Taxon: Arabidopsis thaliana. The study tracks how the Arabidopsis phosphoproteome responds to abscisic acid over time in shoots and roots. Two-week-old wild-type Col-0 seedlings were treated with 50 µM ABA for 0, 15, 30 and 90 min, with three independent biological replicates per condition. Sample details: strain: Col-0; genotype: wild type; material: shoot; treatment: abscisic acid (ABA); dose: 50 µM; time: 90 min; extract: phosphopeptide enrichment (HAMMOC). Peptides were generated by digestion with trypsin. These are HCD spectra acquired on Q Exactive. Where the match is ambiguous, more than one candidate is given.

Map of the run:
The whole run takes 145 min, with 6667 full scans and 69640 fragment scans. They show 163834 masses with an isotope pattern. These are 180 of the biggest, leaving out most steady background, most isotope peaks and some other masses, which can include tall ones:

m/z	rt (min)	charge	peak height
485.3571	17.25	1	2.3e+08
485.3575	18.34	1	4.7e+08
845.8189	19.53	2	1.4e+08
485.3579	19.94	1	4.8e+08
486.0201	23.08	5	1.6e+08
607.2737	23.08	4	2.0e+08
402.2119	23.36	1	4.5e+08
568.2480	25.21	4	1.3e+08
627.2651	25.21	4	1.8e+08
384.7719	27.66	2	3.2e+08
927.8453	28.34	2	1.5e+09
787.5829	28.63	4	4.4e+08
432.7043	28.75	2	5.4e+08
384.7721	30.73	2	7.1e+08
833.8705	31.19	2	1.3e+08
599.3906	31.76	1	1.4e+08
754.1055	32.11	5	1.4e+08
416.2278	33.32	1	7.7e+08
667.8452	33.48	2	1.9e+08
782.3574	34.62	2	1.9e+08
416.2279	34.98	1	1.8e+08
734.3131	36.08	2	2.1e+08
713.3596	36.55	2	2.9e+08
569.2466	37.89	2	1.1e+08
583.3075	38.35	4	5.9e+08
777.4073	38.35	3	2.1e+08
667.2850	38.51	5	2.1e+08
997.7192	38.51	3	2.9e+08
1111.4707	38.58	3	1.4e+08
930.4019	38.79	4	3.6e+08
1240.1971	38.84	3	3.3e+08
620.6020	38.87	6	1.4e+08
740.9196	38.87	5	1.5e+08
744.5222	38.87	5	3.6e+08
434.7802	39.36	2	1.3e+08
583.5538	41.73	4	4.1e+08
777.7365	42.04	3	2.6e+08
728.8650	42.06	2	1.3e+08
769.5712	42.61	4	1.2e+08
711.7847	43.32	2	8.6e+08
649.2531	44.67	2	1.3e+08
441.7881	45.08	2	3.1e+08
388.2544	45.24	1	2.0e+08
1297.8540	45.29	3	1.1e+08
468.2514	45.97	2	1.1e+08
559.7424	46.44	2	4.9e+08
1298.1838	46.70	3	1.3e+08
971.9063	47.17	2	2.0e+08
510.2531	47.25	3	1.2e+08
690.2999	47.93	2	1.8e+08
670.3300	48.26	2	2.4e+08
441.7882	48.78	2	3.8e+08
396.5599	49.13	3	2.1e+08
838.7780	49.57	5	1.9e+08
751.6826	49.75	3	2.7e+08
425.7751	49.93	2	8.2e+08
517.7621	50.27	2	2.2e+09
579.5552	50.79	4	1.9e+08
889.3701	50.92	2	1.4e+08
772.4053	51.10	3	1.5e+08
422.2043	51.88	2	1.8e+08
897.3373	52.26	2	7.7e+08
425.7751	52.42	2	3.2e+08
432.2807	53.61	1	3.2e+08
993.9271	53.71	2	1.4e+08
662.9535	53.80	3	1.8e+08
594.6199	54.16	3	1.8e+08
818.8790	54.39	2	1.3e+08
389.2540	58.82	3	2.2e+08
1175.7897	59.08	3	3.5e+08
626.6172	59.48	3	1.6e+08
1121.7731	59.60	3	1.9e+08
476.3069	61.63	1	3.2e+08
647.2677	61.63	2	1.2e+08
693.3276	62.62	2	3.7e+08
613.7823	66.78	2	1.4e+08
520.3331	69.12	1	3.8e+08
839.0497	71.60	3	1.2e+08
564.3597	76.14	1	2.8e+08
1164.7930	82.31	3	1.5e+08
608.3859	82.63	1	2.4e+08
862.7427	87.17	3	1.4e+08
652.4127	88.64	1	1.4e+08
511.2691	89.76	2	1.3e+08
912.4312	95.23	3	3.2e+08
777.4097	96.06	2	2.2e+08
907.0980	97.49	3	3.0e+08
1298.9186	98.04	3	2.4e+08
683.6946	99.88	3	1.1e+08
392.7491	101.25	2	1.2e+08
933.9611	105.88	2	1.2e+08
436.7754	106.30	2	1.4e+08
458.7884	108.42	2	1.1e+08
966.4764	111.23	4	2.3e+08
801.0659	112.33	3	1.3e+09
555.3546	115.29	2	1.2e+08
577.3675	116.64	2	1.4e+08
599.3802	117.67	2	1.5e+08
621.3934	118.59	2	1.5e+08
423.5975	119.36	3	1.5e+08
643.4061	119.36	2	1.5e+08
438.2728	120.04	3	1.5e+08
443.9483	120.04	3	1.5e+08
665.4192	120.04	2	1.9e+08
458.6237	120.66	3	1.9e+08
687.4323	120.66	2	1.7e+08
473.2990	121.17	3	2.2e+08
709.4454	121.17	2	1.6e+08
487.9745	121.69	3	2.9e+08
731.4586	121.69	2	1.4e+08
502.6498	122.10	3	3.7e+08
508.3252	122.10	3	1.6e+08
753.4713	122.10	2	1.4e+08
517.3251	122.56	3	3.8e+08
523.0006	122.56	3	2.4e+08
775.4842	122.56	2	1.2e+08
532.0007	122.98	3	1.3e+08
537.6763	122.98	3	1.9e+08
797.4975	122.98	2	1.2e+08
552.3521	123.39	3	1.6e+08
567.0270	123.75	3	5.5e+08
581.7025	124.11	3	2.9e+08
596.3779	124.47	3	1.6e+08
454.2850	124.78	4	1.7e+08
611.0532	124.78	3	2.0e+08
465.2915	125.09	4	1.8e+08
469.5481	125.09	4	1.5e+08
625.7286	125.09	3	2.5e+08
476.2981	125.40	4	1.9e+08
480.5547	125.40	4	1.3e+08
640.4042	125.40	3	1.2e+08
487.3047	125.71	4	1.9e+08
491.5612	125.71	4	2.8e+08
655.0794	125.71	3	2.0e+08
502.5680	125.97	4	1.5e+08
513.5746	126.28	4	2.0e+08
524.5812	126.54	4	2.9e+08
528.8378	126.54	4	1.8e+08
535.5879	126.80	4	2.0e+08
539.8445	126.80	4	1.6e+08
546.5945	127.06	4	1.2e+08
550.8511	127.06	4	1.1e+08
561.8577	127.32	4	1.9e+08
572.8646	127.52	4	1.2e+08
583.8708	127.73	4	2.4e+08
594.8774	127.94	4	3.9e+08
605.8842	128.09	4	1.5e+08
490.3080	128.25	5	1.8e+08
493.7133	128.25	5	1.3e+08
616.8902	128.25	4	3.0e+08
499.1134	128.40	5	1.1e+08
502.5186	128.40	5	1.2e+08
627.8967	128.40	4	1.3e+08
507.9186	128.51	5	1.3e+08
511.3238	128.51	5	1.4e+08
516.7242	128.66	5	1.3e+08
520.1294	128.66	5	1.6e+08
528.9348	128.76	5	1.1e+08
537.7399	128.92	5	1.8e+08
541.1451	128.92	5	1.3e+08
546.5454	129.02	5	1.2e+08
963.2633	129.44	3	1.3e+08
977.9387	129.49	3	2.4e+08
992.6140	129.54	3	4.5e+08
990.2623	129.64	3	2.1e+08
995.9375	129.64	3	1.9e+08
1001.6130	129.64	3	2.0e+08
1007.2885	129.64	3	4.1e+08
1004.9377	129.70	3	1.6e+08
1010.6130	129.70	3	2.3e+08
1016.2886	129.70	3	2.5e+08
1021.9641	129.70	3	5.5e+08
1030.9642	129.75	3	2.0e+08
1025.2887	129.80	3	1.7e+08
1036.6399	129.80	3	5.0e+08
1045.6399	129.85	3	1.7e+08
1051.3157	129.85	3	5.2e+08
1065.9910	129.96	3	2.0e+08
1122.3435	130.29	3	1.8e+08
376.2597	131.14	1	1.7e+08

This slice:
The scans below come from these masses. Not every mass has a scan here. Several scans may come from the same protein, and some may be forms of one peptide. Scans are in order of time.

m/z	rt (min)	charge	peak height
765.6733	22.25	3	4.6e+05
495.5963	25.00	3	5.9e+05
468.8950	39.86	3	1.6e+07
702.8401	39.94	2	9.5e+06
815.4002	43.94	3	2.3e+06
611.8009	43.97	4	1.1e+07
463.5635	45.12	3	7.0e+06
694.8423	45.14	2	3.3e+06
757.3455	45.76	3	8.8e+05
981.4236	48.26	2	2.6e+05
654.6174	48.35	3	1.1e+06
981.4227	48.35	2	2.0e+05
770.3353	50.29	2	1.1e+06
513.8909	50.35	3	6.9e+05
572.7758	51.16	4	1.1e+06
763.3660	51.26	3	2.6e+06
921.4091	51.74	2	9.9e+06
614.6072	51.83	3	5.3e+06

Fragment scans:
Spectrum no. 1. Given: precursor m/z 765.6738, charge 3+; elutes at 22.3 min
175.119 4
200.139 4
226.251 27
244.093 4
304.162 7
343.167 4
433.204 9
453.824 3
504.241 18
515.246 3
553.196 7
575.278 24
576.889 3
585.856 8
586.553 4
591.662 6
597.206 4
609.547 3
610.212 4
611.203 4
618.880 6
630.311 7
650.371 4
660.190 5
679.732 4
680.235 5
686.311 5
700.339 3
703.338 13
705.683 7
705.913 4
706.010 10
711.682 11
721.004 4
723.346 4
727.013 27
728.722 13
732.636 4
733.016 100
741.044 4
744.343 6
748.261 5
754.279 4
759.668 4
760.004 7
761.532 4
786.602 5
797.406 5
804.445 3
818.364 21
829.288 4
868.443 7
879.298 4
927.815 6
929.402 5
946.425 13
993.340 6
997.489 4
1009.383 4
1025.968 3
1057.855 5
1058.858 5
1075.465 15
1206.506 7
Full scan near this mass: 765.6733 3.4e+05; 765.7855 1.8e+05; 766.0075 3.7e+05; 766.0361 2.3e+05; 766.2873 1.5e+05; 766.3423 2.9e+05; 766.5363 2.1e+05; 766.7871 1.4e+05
Top candidate: KAETEASS[Phospho]KDGNEAM[Oxidation]TTSTIK [toss-up]; alternatively KAETEAS[Phospho]SKDGNEAM[Oxidation]TTSTIK [toss-up]
Protein: RRM domain-containing protein (At2g46780, A0A384KJJ8)
Peak assignments (top candidate):
200.14,b2
515.25,b10-H3PO4++
630.31,b6
650.37,y6
733.02,precursor-H3PO4+++
744.34,precursor-CH4SO+++
759.67,precursor-H2O+++
760.00,precursor-NH3+++
797.41,y7
804.45,y8-CH4SO
868.44,y8
997.49,y9
1025.97,b20-H3PO4++

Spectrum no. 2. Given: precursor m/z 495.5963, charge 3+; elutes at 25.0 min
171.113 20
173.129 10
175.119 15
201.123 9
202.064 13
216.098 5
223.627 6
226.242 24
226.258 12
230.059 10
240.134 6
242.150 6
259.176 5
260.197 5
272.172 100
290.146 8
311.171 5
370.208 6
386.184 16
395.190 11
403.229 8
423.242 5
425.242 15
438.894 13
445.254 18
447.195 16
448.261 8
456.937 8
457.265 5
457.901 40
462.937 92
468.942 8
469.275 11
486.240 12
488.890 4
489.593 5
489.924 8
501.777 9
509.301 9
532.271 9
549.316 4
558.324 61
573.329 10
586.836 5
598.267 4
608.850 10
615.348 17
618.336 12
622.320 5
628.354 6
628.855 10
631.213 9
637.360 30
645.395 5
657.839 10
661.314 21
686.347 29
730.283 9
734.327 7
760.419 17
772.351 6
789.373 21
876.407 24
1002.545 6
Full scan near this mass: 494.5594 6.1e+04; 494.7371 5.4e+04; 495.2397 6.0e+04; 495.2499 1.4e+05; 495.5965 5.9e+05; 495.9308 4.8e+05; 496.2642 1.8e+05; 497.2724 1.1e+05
Top candidate: LGAQKPRPPTS[Phospho]PR [near certain]
Protein: RRM domain-containing protein (At2g46780, A0A384KJJ8)
Peak assignments:
171.11,b2
175.12,y1
242.15,b3
272.17,y2
370.21,b4
438.89,y11+++
445.25,y8-H3PO4++
457.90,y12+++
462.94,precursor-H3PO4+++
489.59,precursor-H2O+++
489.92,precursor-NH3+++
509.30,y9-H3PO4++
549.32,int. PRPPT
558.32,b11-H3PO4++
573.33,y10-H3PO4++
608.85,y11-H3PO4++
622.32,y10++
637.36,y12-H3PO4++
657.84,y11++
686.35,y12++
734.33,y6

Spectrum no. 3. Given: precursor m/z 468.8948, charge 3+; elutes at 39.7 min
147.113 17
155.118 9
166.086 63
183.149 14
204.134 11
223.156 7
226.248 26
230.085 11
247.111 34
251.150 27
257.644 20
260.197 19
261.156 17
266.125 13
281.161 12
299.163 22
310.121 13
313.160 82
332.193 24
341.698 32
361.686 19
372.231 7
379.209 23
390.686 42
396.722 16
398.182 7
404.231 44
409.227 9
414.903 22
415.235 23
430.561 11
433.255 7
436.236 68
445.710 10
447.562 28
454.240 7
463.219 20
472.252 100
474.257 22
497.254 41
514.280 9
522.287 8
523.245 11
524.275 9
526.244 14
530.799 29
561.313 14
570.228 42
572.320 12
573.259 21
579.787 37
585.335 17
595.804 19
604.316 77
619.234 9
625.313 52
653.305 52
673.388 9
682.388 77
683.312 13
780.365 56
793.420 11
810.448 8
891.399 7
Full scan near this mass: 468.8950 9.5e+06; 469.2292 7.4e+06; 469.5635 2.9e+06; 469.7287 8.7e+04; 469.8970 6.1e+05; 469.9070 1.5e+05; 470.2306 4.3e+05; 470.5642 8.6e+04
Top candidate: VM[Oxidation]IHQPLGT[Phospho]AGGK [near certain]
Protein: Protein-lysine N-methyltransferase AT9943_LOCUS4789 (AT9943_LOCUS4789, A0A7G2E4J1)
Peak assignments:
147.11,y1
204.13,y2
223.16,int. IH-CO
247.11,b2
251.15,int. IH
261.16,y3
266.13,int. HQ
313.16,b5++
332.19,y4
341.70,y8-H3PO4++
361.69,b6++
379.21,int. IHQ
390.69,y8++
409.23,b7-H2O++
433.26,b4-CH4SO
436.24,precursor-H3PO4+++
445.71,y9-H2O++
447.56,precursor-CH4SO+++
463.22,precursor-NH3+++
472.25,y6-H3PO4
474.26,y10-H3PO4++
497.25,b4
523.25,y10++
526.24,int. M[Oxidation]IHQ
530.80,y11-H3PO4++
561.31,b5-CH4SO
570.23,y6
579.79,y11++
585.34,y7-H3PO4
604.32,y12-H3PO4++
625.31,b5
653.31,y12++
682.39,y8-H3PO4
683.31,y7
780.37,y8
810.45,y9-H3PO4
891.40,y9-NH3

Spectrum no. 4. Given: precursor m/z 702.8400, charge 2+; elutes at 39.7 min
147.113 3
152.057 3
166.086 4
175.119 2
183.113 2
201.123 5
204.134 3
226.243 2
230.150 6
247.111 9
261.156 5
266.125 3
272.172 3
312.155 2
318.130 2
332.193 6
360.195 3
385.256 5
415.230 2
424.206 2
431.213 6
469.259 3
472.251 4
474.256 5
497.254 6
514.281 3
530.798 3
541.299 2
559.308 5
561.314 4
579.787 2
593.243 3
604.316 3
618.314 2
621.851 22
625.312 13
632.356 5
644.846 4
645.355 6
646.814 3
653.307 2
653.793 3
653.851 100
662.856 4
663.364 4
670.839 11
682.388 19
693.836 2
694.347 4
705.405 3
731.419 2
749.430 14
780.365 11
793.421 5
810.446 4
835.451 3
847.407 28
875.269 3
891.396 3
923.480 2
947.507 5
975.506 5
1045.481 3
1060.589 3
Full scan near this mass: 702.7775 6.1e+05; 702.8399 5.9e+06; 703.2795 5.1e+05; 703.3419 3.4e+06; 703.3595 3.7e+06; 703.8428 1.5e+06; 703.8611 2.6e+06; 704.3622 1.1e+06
Same neutral mass as scan 3, at another charge and at about the same time. Recurring here: scan 3's b5, y1, y2, y3, y4, y8, y11++ and y12++.
Top candidate: VM[Oxidation]IHQPLGT[Phospho]AGGK [near certain]
Protein: Protein-lysine N-methyltransferase AT9943_LOCUS4789 (AT9943_LOCUS4789, A0A7G2E4J1)
Peak assignments:
147.11,y1
183.11,b2-CH4SO
204.13,y2
247.11,b2
261.16,y3
266.13,int. HQ
332.19,y4
360.20,b3
415.23,y5-H3PO4
469.26,a4
472.25,y6-H3PO4
474.26,y10-H3PO4++
497.25,b4
530.80,y11-H3PO4++
561.31,b5-CH4SO
579.79,y11++
604.32,y12-H3PO4++
625.31,b5
653.31,y12++
653.85,precursor-H3PO4++
670.84,precursor-CH4SO++
682.39,y8-H3PO4
693.84,precursor-H2O++
780.37,y8
810.45,y9-H3PO4
835.45,b7
891.40,y9-NH3
947.51,y10-H3PO4
975.51,b9-H3PO4
1045.48,y10
1060.59,y11-H3PO4

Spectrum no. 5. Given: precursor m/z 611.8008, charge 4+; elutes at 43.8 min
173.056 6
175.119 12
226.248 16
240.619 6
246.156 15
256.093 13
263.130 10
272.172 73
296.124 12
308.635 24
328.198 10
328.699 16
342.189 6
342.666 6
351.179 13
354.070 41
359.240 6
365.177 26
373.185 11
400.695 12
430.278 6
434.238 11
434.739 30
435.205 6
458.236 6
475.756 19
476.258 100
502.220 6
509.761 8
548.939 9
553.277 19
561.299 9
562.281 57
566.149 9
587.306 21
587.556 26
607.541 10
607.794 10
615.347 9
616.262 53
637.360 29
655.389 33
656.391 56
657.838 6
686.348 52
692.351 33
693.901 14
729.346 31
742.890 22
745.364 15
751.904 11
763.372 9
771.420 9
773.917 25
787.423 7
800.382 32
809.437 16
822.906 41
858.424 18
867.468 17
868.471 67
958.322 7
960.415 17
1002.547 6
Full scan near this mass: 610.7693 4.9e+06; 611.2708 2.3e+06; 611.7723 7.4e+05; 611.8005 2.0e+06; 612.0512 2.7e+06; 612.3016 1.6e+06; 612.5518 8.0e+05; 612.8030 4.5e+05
Relative to scan 2, this peptide measures about 959.41 Da heavier. Recurring here: that scan's y1, y2, y11++ and y12++.
Top candidate: RANC[Carbamidomethyl]NLAC[Carbamidomethyl]LGAQKPRPPTS[Phospho]PR [very likely]; alternatively RANC[Carbamidomethyl]NLAC[Carbamidomethyl]LGAQKPRPPT[Phospho]SPR [long shot]
Protein: RRM domain-containing protein (At2g46780, A0A384KJJ8)
Peak assignments (top candidate):
175.12,y1
272.17,y2
308.64,b5++
328.20,int. AQK
342.19,b3
365.18,b6++
400.70,b7++
502.22,b4
548.94,y14+++
587.31,precursor-H3PO4++++
587.56,precursor-H3PO4++++ M+1
607.54,precursor-NH3++++
607.79,precursor-NH3++++ M+1
616.26,b5
637.36,y12-H3PO4++
657.84,y11++
686.35,y12++
693.90,y13-H3PO4++
729.35,b6
742.89,y13++
763.37,y20+++
773.92,y14-H3PO4++
800.38,b7
809.44,y15-H3PO4++
822.91,y14++
858.42,y15++
960.42,b8

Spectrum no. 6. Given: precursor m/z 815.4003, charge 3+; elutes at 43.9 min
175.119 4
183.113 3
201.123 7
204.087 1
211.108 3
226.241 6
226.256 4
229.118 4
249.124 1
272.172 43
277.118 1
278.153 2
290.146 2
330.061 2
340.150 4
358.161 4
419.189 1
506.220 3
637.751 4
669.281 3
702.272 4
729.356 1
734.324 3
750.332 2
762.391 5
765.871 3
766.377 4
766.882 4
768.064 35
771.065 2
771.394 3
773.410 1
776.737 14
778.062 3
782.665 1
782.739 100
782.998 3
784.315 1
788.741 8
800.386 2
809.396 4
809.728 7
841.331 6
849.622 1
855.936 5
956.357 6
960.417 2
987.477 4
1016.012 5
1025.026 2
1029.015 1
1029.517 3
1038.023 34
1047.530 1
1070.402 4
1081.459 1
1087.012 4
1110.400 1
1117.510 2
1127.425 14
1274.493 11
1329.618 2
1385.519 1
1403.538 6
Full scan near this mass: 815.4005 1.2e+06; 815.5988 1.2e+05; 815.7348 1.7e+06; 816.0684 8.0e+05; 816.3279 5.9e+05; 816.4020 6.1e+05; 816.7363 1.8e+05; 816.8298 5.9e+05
The same neutral mass as scan 5, in a different charge state and at about the same time. The peaks in common include scan 5's b7, b8, y1 and y2.
Top candidate: RANC[Carbamidomethyl]NLAC[Carbamidomethyl]LGAQKPRPPTS[Phospho]PR [very likely]
Protein: RRM domain-containing protein (At2g46780, A0A384KJJ8)
Peak assignments:
175.12,y1
272.17,y2
734.32,y6
782.74,precursor-H3PO4+++
800.39,b7
809.40,precursor-H2O+++
809.73,precursor-NH3+++
855.94,b15++
960.42,b8
987.48,y8
1038.02,b19-H3PO4++
1087.01,b19++
1329.62,b12

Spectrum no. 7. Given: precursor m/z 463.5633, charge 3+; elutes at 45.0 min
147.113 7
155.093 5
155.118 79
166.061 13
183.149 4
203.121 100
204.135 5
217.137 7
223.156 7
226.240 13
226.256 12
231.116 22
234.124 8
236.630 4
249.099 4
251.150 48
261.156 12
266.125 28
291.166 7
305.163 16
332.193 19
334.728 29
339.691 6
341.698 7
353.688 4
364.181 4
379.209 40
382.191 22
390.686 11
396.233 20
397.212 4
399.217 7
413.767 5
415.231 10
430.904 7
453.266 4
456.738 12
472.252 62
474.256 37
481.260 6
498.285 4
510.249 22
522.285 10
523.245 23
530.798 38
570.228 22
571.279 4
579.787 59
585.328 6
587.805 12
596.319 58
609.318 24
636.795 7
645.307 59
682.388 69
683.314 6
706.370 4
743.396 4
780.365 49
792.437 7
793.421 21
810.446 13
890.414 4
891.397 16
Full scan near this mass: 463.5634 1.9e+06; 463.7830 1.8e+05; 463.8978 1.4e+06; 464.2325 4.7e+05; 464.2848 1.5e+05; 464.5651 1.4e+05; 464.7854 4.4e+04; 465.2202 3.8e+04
Compared with scan 3, the neutral mass is about 15.99 Da lighter. Recurring here: scan 3's y3, y4, y6, y7, y8, y8++, y10++ and y11++. Moved by the same mass, divided by the ion's charge: that scan's b2 to 231.12, b4 to 481.26, b5 to 609.32, b5++ to 305.16, b6++ to 353.69.
Top candidate: VMIHQPLGT[Phospho]AGGK [near certain]
Protein: Protein-lysine N-methyltransferase AT9943_LOCUS4789 (AT9943_LOCUS4789, A0A7G2E4J1)
Peak assignments:
147.11,y1
203.12,a2
204.14,y2
223.16,int. IH-CO
231.12,b2
236.63,y6-H3PO4++
251.15,int. IH
261.16,y3
266.13,int. HQ
305.16,b5++
332.19,y4
341.70,y8-H3PO4++
353.69,b6++
379.21,int. IHQ
382.19,int. MIH
390.69,y8++
415.23,y5-H3PO4
430.90,precursor-H3PO4+++
453.27,a4
472.25,y6-H3PO4
474.26,y10-H3PO4++
481.26,b4
510.25,int. MIHQ
523.25,y10++
530.80,y11-H3PO4++
570.23,y6
571.28,y11-NH3++
579.79,y11++
596.32,y12-H3PO4++
609.32,b5
636.80,y12-NH3++
645.31,y12++
682.39,y8-H3PO4
683.31,y7
706.37,b6
780.37,y8
810.45,y9-H3PO4
890.41,y9-H2O
891.40,y9-NH3

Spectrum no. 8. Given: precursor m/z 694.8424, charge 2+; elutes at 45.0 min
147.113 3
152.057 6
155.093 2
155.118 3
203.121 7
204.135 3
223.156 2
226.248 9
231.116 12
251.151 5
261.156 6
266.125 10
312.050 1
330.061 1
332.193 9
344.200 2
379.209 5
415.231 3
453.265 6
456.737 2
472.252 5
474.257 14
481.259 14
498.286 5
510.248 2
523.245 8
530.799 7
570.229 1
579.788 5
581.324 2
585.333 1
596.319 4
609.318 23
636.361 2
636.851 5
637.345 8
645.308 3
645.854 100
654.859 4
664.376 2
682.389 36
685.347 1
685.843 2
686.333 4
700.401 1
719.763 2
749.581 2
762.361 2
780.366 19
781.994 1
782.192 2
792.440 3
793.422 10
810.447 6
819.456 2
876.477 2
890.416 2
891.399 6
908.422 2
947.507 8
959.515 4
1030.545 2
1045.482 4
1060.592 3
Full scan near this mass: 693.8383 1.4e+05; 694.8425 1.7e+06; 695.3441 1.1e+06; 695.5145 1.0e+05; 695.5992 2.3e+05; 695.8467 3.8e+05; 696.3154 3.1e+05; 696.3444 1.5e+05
The same neutral mass as scan 7, in a different charge state and at about the same time. Shared peaks include that scan's y2, y3, y4, y6, y8, y10++, y11++ and y12++.
Top candidate: VMIHQPLGT[Phospho]AGGK [near certain]
Protein: Protein-lysine N-methyltransferase AT9943_LOCUS4789 (AT9943_LOCUS4789, A0A7G2E4J1)
Peak assignments:
147.11,y1
203.12,a2
204.14,y2
223.16,int. IH-CO
231.12,b2
251.15,int. IH
261.16,y3
266.13,int. HQ
332.19,y4
344.20,b3
379.21,int. IHQ
415.23,y5-H3PO4
453.27,a4
472.25,y6-H3PO4
474.26,y10-H3PO4++
481.26,b4
510.25,int. MIHQ
523.25,y10++
530.80,y11-H3PO4++
570.23,y6
579.79,y11++
581.32,a5
585.33,y7-H3PO4
596.32,y12-H3PO4++
609.32,b5
645.31,y12++
645.85,precursor-H3PO4++
682.39,y8-H3PO4
685.84,precursor-H2O++
686.33,precursor-NH3++
762.36,y8-H2O
780.37,y8
810.45,y9-H3PO4
819.46,b7
876.48,b8
890.42,y9-H2O
891.40,y9-NH3
908.42,y9
947.51,y10-H3PO4
959.52,b9-H3PO4
1030.55,b10-H3PO4
1045.48,y10
1060.59,y11-H3PO4

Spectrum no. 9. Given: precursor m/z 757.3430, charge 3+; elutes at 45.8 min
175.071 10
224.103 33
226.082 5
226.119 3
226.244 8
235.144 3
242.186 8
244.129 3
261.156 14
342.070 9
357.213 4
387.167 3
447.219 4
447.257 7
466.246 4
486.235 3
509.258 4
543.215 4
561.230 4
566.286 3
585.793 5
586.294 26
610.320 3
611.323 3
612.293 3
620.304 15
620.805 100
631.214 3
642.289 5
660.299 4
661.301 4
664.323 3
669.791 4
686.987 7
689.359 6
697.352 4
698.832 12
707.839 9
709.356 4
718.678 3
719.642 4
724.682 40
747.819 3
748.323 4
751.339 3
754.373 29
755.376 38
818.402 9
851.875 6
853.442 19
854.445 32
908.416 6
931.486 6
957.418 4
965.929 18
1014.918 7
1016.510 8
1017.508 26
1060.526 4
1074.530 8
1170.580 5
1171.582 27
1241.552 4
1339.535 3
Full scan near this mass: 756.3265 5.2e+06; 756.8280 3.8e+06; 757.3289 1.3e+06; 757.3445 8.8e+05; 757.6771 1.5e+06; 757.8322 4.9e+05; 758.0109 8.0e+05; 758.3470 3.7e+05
Top candidate: LKDLS[Phospho]EDEEAEIENKGNEK [very likely]
Protein: M phase phosphoprotein 10 (MPP10, Q9FJY5)
Peak assignments:
242.19,b2
357.21,b3
447.22,y4
466.25,y8++
561.23,b9-H2O++
566.29,y10++
689.36,y6
719.64,y18+++
724.68,precursor-H3PO4+++
748.32,b6-H2O
751.34,precursor-H2O+++
818.40,y7
851.88,y15-H3PO4++
908.42,y16-H3PO4++
931.49,y8
965.93,y17-H3PO4++
1014.92,y17++
1060.53,y9
1241.55,b11-H3PO4
1339.54,b11

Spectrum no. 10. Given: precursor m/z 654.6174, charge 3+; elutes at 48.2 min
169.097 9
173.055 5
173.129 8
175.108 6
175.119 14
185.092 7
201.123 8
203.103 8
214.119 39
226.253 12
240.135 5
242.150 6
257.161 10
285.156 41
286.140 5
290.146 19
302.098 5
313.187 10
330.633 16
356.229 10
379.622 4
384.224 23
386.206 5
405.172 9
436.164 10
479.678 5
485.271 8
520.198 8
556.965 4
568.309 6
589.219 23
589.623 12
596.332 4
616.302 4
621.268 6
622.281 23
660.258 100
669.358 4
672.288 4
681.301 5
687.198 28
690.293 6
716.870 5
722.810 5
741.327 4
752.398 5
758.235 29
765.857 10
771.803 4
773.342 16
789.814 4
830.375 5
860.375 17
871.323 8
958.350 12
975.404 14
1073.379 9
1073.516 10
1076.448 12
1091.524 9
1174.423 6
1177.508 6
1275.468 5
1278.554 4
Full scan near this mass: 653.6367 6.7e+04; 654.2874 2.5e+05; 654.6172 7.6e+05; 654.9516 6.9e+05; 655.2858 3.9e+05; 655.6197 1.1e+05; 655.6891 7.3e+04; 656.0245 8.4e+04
Top candidate: AAAAVTTTTTDSLAS[Phospho]DDDR [near certain]
Protein: Protein-lysine N-methyltransferase AT9943_LOCUS4789 (AT9943_LOCUS4789, A0A7G2E4J1)
Peak assignments:
173.13,int. VT-CO
175.11,int. TT-CO
175.12,y1
185.09,int. TT-H2O
201.12,int. VT
203.10,int. TT
214.12,b3
242.15,int. AAV
257.16,a4
285.16,b4
290.15,y2
313.19,int. AAAV
330.63,y6-H3PO4++
356.23,a5
379.62,y6++
384.22,b5
405.17,y3
436.16,y7++
479.68,y8++
485.27,b6
520.20,y4
568.31,b7-H2O
589.22,y5-H3PO4
660.26,y6-H3PO4
669.36,b8-H2O
687.20,y5
690.29,y13-H3PO4++
758.24,y6
773.34,y7-H3PO4
789.81,y14++
860.38,y8-H3PO4
871.32,y7
958.35,y8
975.40,y9-H3PO4
1073.38,y9
1073.52,b12-H2O
1076.45,y10-H3PO4
1091.52,b12
1174.42,y10
1177.51,y11-H3PO4
1275.47,y11
1278.55,y12-H3PO4

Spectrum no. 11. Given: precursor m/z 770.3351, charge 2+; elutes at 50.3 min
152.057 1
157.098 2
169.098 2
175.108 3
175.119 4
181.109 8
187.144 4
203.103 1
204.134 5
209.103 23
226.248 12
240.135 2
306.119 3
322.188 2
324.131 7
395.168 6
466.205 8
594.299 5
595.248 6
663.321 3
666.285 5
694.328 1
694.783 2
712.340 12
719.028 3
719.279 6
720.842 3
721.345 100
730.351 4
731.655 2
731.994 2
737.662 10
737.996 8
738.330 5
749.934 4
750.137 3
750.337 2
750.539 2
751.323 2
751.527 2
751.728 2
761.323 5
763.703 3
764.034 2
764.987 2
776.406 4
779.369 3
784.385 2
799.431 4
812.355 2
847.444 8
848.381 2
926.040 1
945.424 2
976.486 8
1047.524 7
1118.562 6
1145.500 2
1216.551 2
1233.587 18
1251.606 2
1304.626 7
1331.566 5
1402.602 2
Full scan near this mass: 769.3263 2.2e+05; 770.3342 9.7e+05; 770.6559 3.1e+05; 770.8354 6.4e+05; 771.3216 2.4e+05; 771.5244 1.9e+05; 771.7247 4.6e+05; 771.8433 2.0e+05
Top candidate: HADAAEALS[Phospho]SANFR [very likely]
Protein: Protein-lysine N-methyltransferase AT9943_LOCUS4789 (AT9943_LOCUS4789, A0A7G2E4J1)
Peak assignments:
175.12,y1
181.11,a2
209.10,b2
306.12,b3-H2O
322.19,y2
324.13,b3
395.17,b4
466.21,b5
594.30,y5
595.25,b6
663.32,y6-H3PO4
666.29,b7
721.35,precursor-H3PO4++
761.32,precursor-H2O++
776.41,y7-H3PO4
779.37,b8
847.44,y8-H3PO4
945.42,y8
976.49,y9-H3PO4
1047.52,y10-H3PO4
1118.56,y11-H3PO4
1145.50,y10
1233.59,y12-H3PO4
1304.63,y13-H3PO4
1331.57,y12
1402.60,y13

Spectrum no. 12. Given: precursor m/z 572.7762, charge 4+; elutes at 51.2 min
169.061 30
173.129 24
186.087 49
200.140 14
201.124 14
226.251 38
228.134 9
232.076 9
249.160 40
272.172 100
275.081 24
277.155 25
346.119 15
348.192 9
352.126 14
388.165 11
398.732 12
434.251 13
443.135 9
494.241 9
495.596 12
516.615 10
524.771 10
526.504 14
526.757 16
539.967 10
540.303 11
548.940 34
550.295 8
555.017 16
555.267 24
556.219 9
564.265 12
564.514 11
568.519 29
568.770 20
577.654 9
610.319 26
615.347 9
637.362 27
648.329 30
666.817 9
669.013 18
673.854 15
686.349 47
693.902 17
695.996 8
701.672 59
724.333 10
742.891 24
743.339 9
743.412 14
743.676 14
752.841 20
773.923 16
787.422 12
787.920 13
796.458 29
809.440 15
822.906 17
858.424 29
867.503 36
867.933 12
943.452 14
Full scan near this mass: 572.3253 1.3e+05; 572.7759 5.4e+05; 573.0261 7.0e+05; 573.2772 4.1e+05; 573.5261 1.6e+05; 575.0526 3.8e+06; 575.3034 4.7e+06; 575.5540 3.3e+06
Compared with scan 5, this peptide measures about 156.10 Da lighter. Shared peaks include scan 5's y2, y12++, y13++, y14++, y14+++ and y15++. Shifted by that mass: that scan's b3 to 186.09 (b2 here), b4 to 346.12 (b3 here).
Top candidate: ANC[Carbamidomethyl]NLAC[Carbamidomethyl]LGAQKPRPPTS[Phospho]PR [very likely]
Protein: RRM domain-containing protein (At2g46780, A0A384KJJ8)
Peak assignments:
169.06,b2-NH3
186.09,b2
200.14,int. NL-CO
228.13,int. NL
232.08,int. AC[Carbamidomethyl]
272.17,y2
275.08,int. NC[Carbamidomethyl]
346.12,b3
388.17,int. C[Carbamidomethyl]NL
443.14,b4-NH3
494.24,y8++
495.60,y13+++
526.50,y18++++
526.76,y18++++ M+1
548.94,y14+++
555.02,y19++++
555.27,y19++++ M+1
556.22,b5-NH3
568.52,precursor-NH3++++
568.77,precursor-NH3++++ M+1
610.32,y16+++
637.36,y12-H3PO4++
648.33,y17+++
686.35,y12++
693.90,y13-H3PO4++
701.67,y18+++
742.89,y13++
773.92,y14-H3PO4++
809.44,y15-H3PO4++
822.91,y14++
858.42,y15++

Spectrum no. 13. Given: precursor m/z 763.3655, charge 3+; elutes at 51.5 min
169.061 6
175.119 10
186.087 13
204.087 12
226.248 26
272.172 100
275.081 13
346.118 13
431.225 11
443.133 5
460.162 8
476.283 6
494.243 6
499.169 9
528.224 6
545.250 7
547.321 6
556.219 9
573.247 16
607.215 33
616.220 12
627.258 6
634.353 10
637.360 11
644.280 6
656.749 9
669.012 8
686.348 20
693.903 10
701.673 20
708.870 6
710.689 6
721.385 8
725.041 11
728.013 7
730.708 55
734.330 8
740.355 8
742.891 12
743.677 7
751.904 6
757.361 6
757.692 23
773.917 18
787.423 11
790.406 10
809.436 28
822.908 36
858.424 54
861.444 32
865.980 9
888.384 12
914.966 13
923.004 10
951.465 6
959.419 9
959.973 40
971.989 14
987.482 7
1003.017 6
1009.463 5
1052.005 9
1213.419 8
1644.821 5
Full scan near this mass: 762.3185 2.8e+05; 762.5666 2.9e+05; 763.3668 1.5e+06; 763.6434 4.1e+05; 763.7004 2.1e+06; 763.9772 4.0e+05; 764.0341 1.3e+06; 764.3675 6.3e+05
Same neutral mass as scan 12, at another charge and at about the same time. The peaks in common include scan 12's b3, y2, y8++, y12++, y13++, y14++, y15++ and y18+++.
Top candidate: ANC[Carbamidomethyl]NLAC[Carbamidomethyl]LGAQKPRPPTS[Phospho]PR [very likely]
Protein: RRM domain-containing protein (At2g46780, A0A384KJJ8)
Peak assignments:
169.06,b2-NH3
175.12,y1
186.09,b2
272.17,y2
275.08,int. NC[Carbamidomethyl]
346.12,b3
443.13,b4-NH3
460.16,b4
494.24,y8++
545.25,a5
556.22,b5-NH3
573.25,b5
627.26,b6-NH3
637.36,y12-H3PO4++
644.28,b6
686.35,y12++
693.90,y13-H3PO4++
701.67,y18+++
730.71,precursor-H3PO4+++
734.33,y6
742.89,y13++
757.36,precursor-H2O+++
757.69,precursor-NH3+++
773.92,y14-H3PO4++
809.44,y15-H3PO4++
822.91,y14++
858.42,y15++
865.98,y16-H3PO4++
914.97,y16++
923.00,y17-H3PO4++
959.97,b18-H3PO4++
971.99,y17++
987.48,y8
1003.02,y18-H3PO4++
1052.01,y18++

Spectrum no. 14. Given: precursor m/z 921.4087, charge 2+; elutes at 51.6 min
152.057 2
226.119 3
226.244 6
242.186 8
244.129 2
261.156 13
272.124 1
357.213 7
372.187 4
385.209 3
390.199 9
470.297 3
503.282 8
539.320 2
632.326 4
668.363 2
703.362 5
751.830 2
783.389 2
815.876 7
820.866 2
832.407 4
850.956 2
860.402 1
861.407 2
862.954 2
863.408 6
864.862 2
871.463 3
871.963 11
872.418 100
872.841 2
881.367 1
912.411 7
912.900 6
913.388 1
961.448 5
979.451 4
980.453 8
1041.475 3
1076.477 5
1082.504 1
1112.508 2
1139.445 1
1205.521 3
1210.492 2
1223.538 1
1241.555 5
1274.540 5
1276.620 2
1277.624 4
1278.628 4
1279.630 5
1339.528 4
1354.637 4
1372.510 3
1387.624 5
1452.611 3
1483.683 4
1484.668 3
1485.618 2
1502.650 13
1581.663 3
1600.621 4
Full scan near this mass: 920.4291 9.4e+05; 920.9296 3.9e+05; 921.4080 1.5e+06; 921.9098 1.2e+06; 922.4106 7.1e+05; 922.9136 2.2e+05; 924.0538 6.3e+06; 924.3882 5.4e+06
Relative to scan 9, the neutral mass is about 428.20 Da lighter. The peaks in common include that scan's b2, b3 and b11. Moved by the same mass: that scan's y6 to 261.16 (y2 here), y7 to 390.20 (y3 here), y8 to 503.28 (y4 here), y9 to 632.33 (y5 here).
Top candidate: LKDLS[Phospho]EDEEAEIENK [near certain]
Protein: M phase phosphoprotein 10 (MPP10, Q9FJY5)
Peak assignments:
242.19,b2
244.13,y2-NH3
261.16,y2
357.21,b3
372.19,y3-H2O
390.20,y3
470.30,b4
503.28,y4
539.32,b5-H3PO4
632.33,y5
668.36,b6-H3PO4
703.36,y6
751.83,y13-H3PO4++
783.39,b7-H3PO4
815.88,y14-H3PO4++
832.41,y7
864.86,y14++
872.42,precursor-H3PO4++
881.37,b7
912.41,precursor-H2O++
912.90,precursor-NH3++
961.45,y8
1041.48,b9-H3PO4
1076.48,y9
1112.51,b10-H3PO4
1139.45,b9
1205.52,y10
1210.49,b10
1241.56,b11-H3PO4
1274.54,y11-H3PO4
1339.53,b11
1354.64,b12-H3PO4
1372.51,y11
1387.62,y12-H3PO4
1452.61,b12
1483.68,b13-H3PO4
1485.62,y12
1502.65,y13-H3PO4
1581.66,b13
1600.62,y13

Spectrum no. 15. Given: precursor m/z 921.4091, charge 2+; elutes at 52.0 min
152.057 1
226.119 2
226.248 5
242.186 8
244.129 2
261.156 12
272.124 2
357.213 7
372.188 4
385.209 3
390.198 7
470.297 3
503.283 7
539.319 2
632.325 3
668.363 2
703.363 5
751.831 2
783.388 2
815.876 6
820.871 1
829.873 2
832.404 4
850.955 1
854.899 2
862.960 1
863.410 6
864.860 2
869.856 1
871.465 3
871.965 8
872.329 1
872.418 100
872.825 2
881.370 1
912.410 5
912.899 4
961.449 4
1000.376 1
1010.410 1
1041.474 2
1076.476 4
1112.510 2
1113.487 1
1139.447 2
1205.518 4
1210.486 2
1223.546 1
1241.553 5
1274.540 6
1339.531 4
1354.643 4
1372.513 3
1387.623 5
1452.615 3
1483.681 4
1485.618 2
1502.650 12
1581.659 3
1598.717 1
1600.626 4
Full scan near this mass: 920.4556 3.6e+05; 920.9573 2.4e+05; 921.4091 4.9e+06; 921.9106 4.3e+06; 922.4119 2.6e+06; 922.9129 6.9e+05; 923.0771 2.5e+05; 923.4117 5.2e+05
Same precursor as scan 14 and at about the same time. The peaks in common include that scan's y6, y7, y8, y9, y10, y11, y13 and y14++.
Top candidate: LKDLS[Phospho]EDEEAEIENK [near certain]
Protein: M phase phosphoprotein 10 (MPP10, Q9FJY5)
Peak assignments:
242.19,b2
244.13,y2-NH3
261.16,y2
357.21,b3
372.19,y3-H2O
390.20,y3
470.30,b4
503.28,y4
539.32,b5-H3PO4
632.33,y5
668.36,b6-H3PO4
703.36,y6
751.83,y13-H3PO4++
783.39,b7-H3PO4
815.88,y14-H3PO4++
832.40,y7
864.86,y14++
872.42,precursor-H3PO4++
881.37,b7
912.41,precursor-H2O++
912.90,precursor-NH3++
961.45,y8
1010.41,b8
1041.47,b9-H3PO4
1076.48,y9
1112.51,b10-H3PO4
1139.45,b9
1205.52,y10
1210.49,b10
1241.55,b11-H3PO4
1274.54,y11-H3PO4
1339.53,b11
1354.64,b12-H3PO4
1372.51,y11
1387.62,y12-H3PO4
1452.62,b12
1483.68,b13-H3PO4
1502.65,y13-H3PO4
1581.66,b13
1600.63,y13

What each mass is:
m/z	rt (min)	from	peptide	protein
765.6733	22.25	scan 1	KAETEASS[Phospho]KDGNEAM[Oxidation]TTSTIK (site uncertain)	RRM domain-containing protein (A0A384KJJ8)
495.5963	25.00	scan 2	LGAQKPRPPTS[Phospho]PR	RRM domain-containing protein (A0A384KJJ8)
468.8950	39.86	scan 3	VM[Oxidation]IHQPLGT[Phospho]AGGK	Protein-lysine N-methyltransferase AT9943_LOCUS4789 (A0A7G2E4J1)
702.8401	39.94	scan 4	VM[Oxidation]IHQPLGT[Phospho]AGGK	Protein-lysine N-methyltransferase AT9943_LOCUS4789 (A0A7G2E4J1)
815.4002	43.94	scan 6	RANC[Carbamidomethyl]NLAC[Carbamidomethyl]LGAQKPRPPTS[Phospho]PR	RRM domain-containing protein (A0A384KJJ8)
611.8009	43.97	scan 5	RANC[Carbamidomethyl]NLAC[Carbamidomethyl]LGAQKPRPPTS[Phospho]PR (site uncertain)	RRM domain-containing protein (A0A384KJJ8)
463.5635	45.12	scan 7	VMIHQPLGT[Phospho]AGGK	Protein-lysine N-methyltransferase AT9943_LOCUS4789 (A0A7G2E4J1)
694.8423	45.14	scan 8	VMIHQPLGT[Phospho]AGGK	Protein-lysine N-methyltransferase AT9943_LOCUS4789 (A0A7G2E4J1)
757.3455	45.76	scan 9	LKDLS[Phospho]EDEEAEIENKGNEK	MPP10
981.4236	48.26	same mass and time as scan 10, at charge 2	AAAAVTTTTTDSLAS[Phospho]DDDR	Protein-lysine N-methyltransferase AT9943_LOCUS4789 (A0A7G2E4J1)
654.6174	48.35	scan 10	AAAAVTTTTTDSLAS[Phospho]DDDR	Protein-lysine N-methyltransferase AT9943_LOCUS4789 (A0A7G2E4J1)
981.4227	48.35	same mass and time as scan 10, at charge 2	AAAAVTTTTTDSLAS[Phospho]DDDR	Protein-lysine N-methyltransferase AT9943_LOCUS4789 (A0A7G2E4J1)
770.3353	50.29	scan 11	HADAAEALS[Phospho]SANFR	Protein-lysine N-methyltransferase AT9943_LOCUS4789 (A0A7G2E4J1)
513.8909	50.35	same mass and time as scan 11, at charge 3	HADAAEALS[Phospho]SANFR	Protein-lysine N-methyltransferase AT9943_LOCUS4789 (A0A7G2E4J1)
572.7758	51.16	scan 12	ANC[Carbamidomethyl]NLAC[Carbamidomethyl]LGAQKPRPPTS[Phospho]PR	RRM domain-containing protein (A0A384KJJ8)
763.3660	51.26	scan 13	ANC[Carbamidomethyl]NLAC[Carbamidomethyl]LGAQKPRPPTS[Phospho]PR	RRM domain-containing protein (A0A384KJJ8)
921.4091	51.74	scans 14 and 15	LKDLS[Phospho]EDEEAEIENK	MPP10
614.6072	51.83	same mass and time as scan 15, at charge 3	LKDLS[Phospho]EDEEAEIENK	MPP10

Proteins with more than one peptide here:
- Scans 1, 2, 5, 6, 12 and 13: 4 peptides of RRM domain-containing protein (At2g46780, A0A384KJJ8). These scans cover residues 91-111 and 313-333 of its 336 residues.
- Scans 3, 4, 7, 8, 10 and 11: 3 peptides of Protein-lysine N-methyltransferase AT9943_LOCUS4789 (AT9943_LOCUS4789, A0A7G2E4J1). These scans cover residues 21-39, 62-75 and 500-512 of its 623 residues.
- Scans 9, 14 and 15: 2 peptides of M phase phosphoprotein 10 (MPP10, Q9FJY5). These scans cover residues 260-278 of its 524 residues.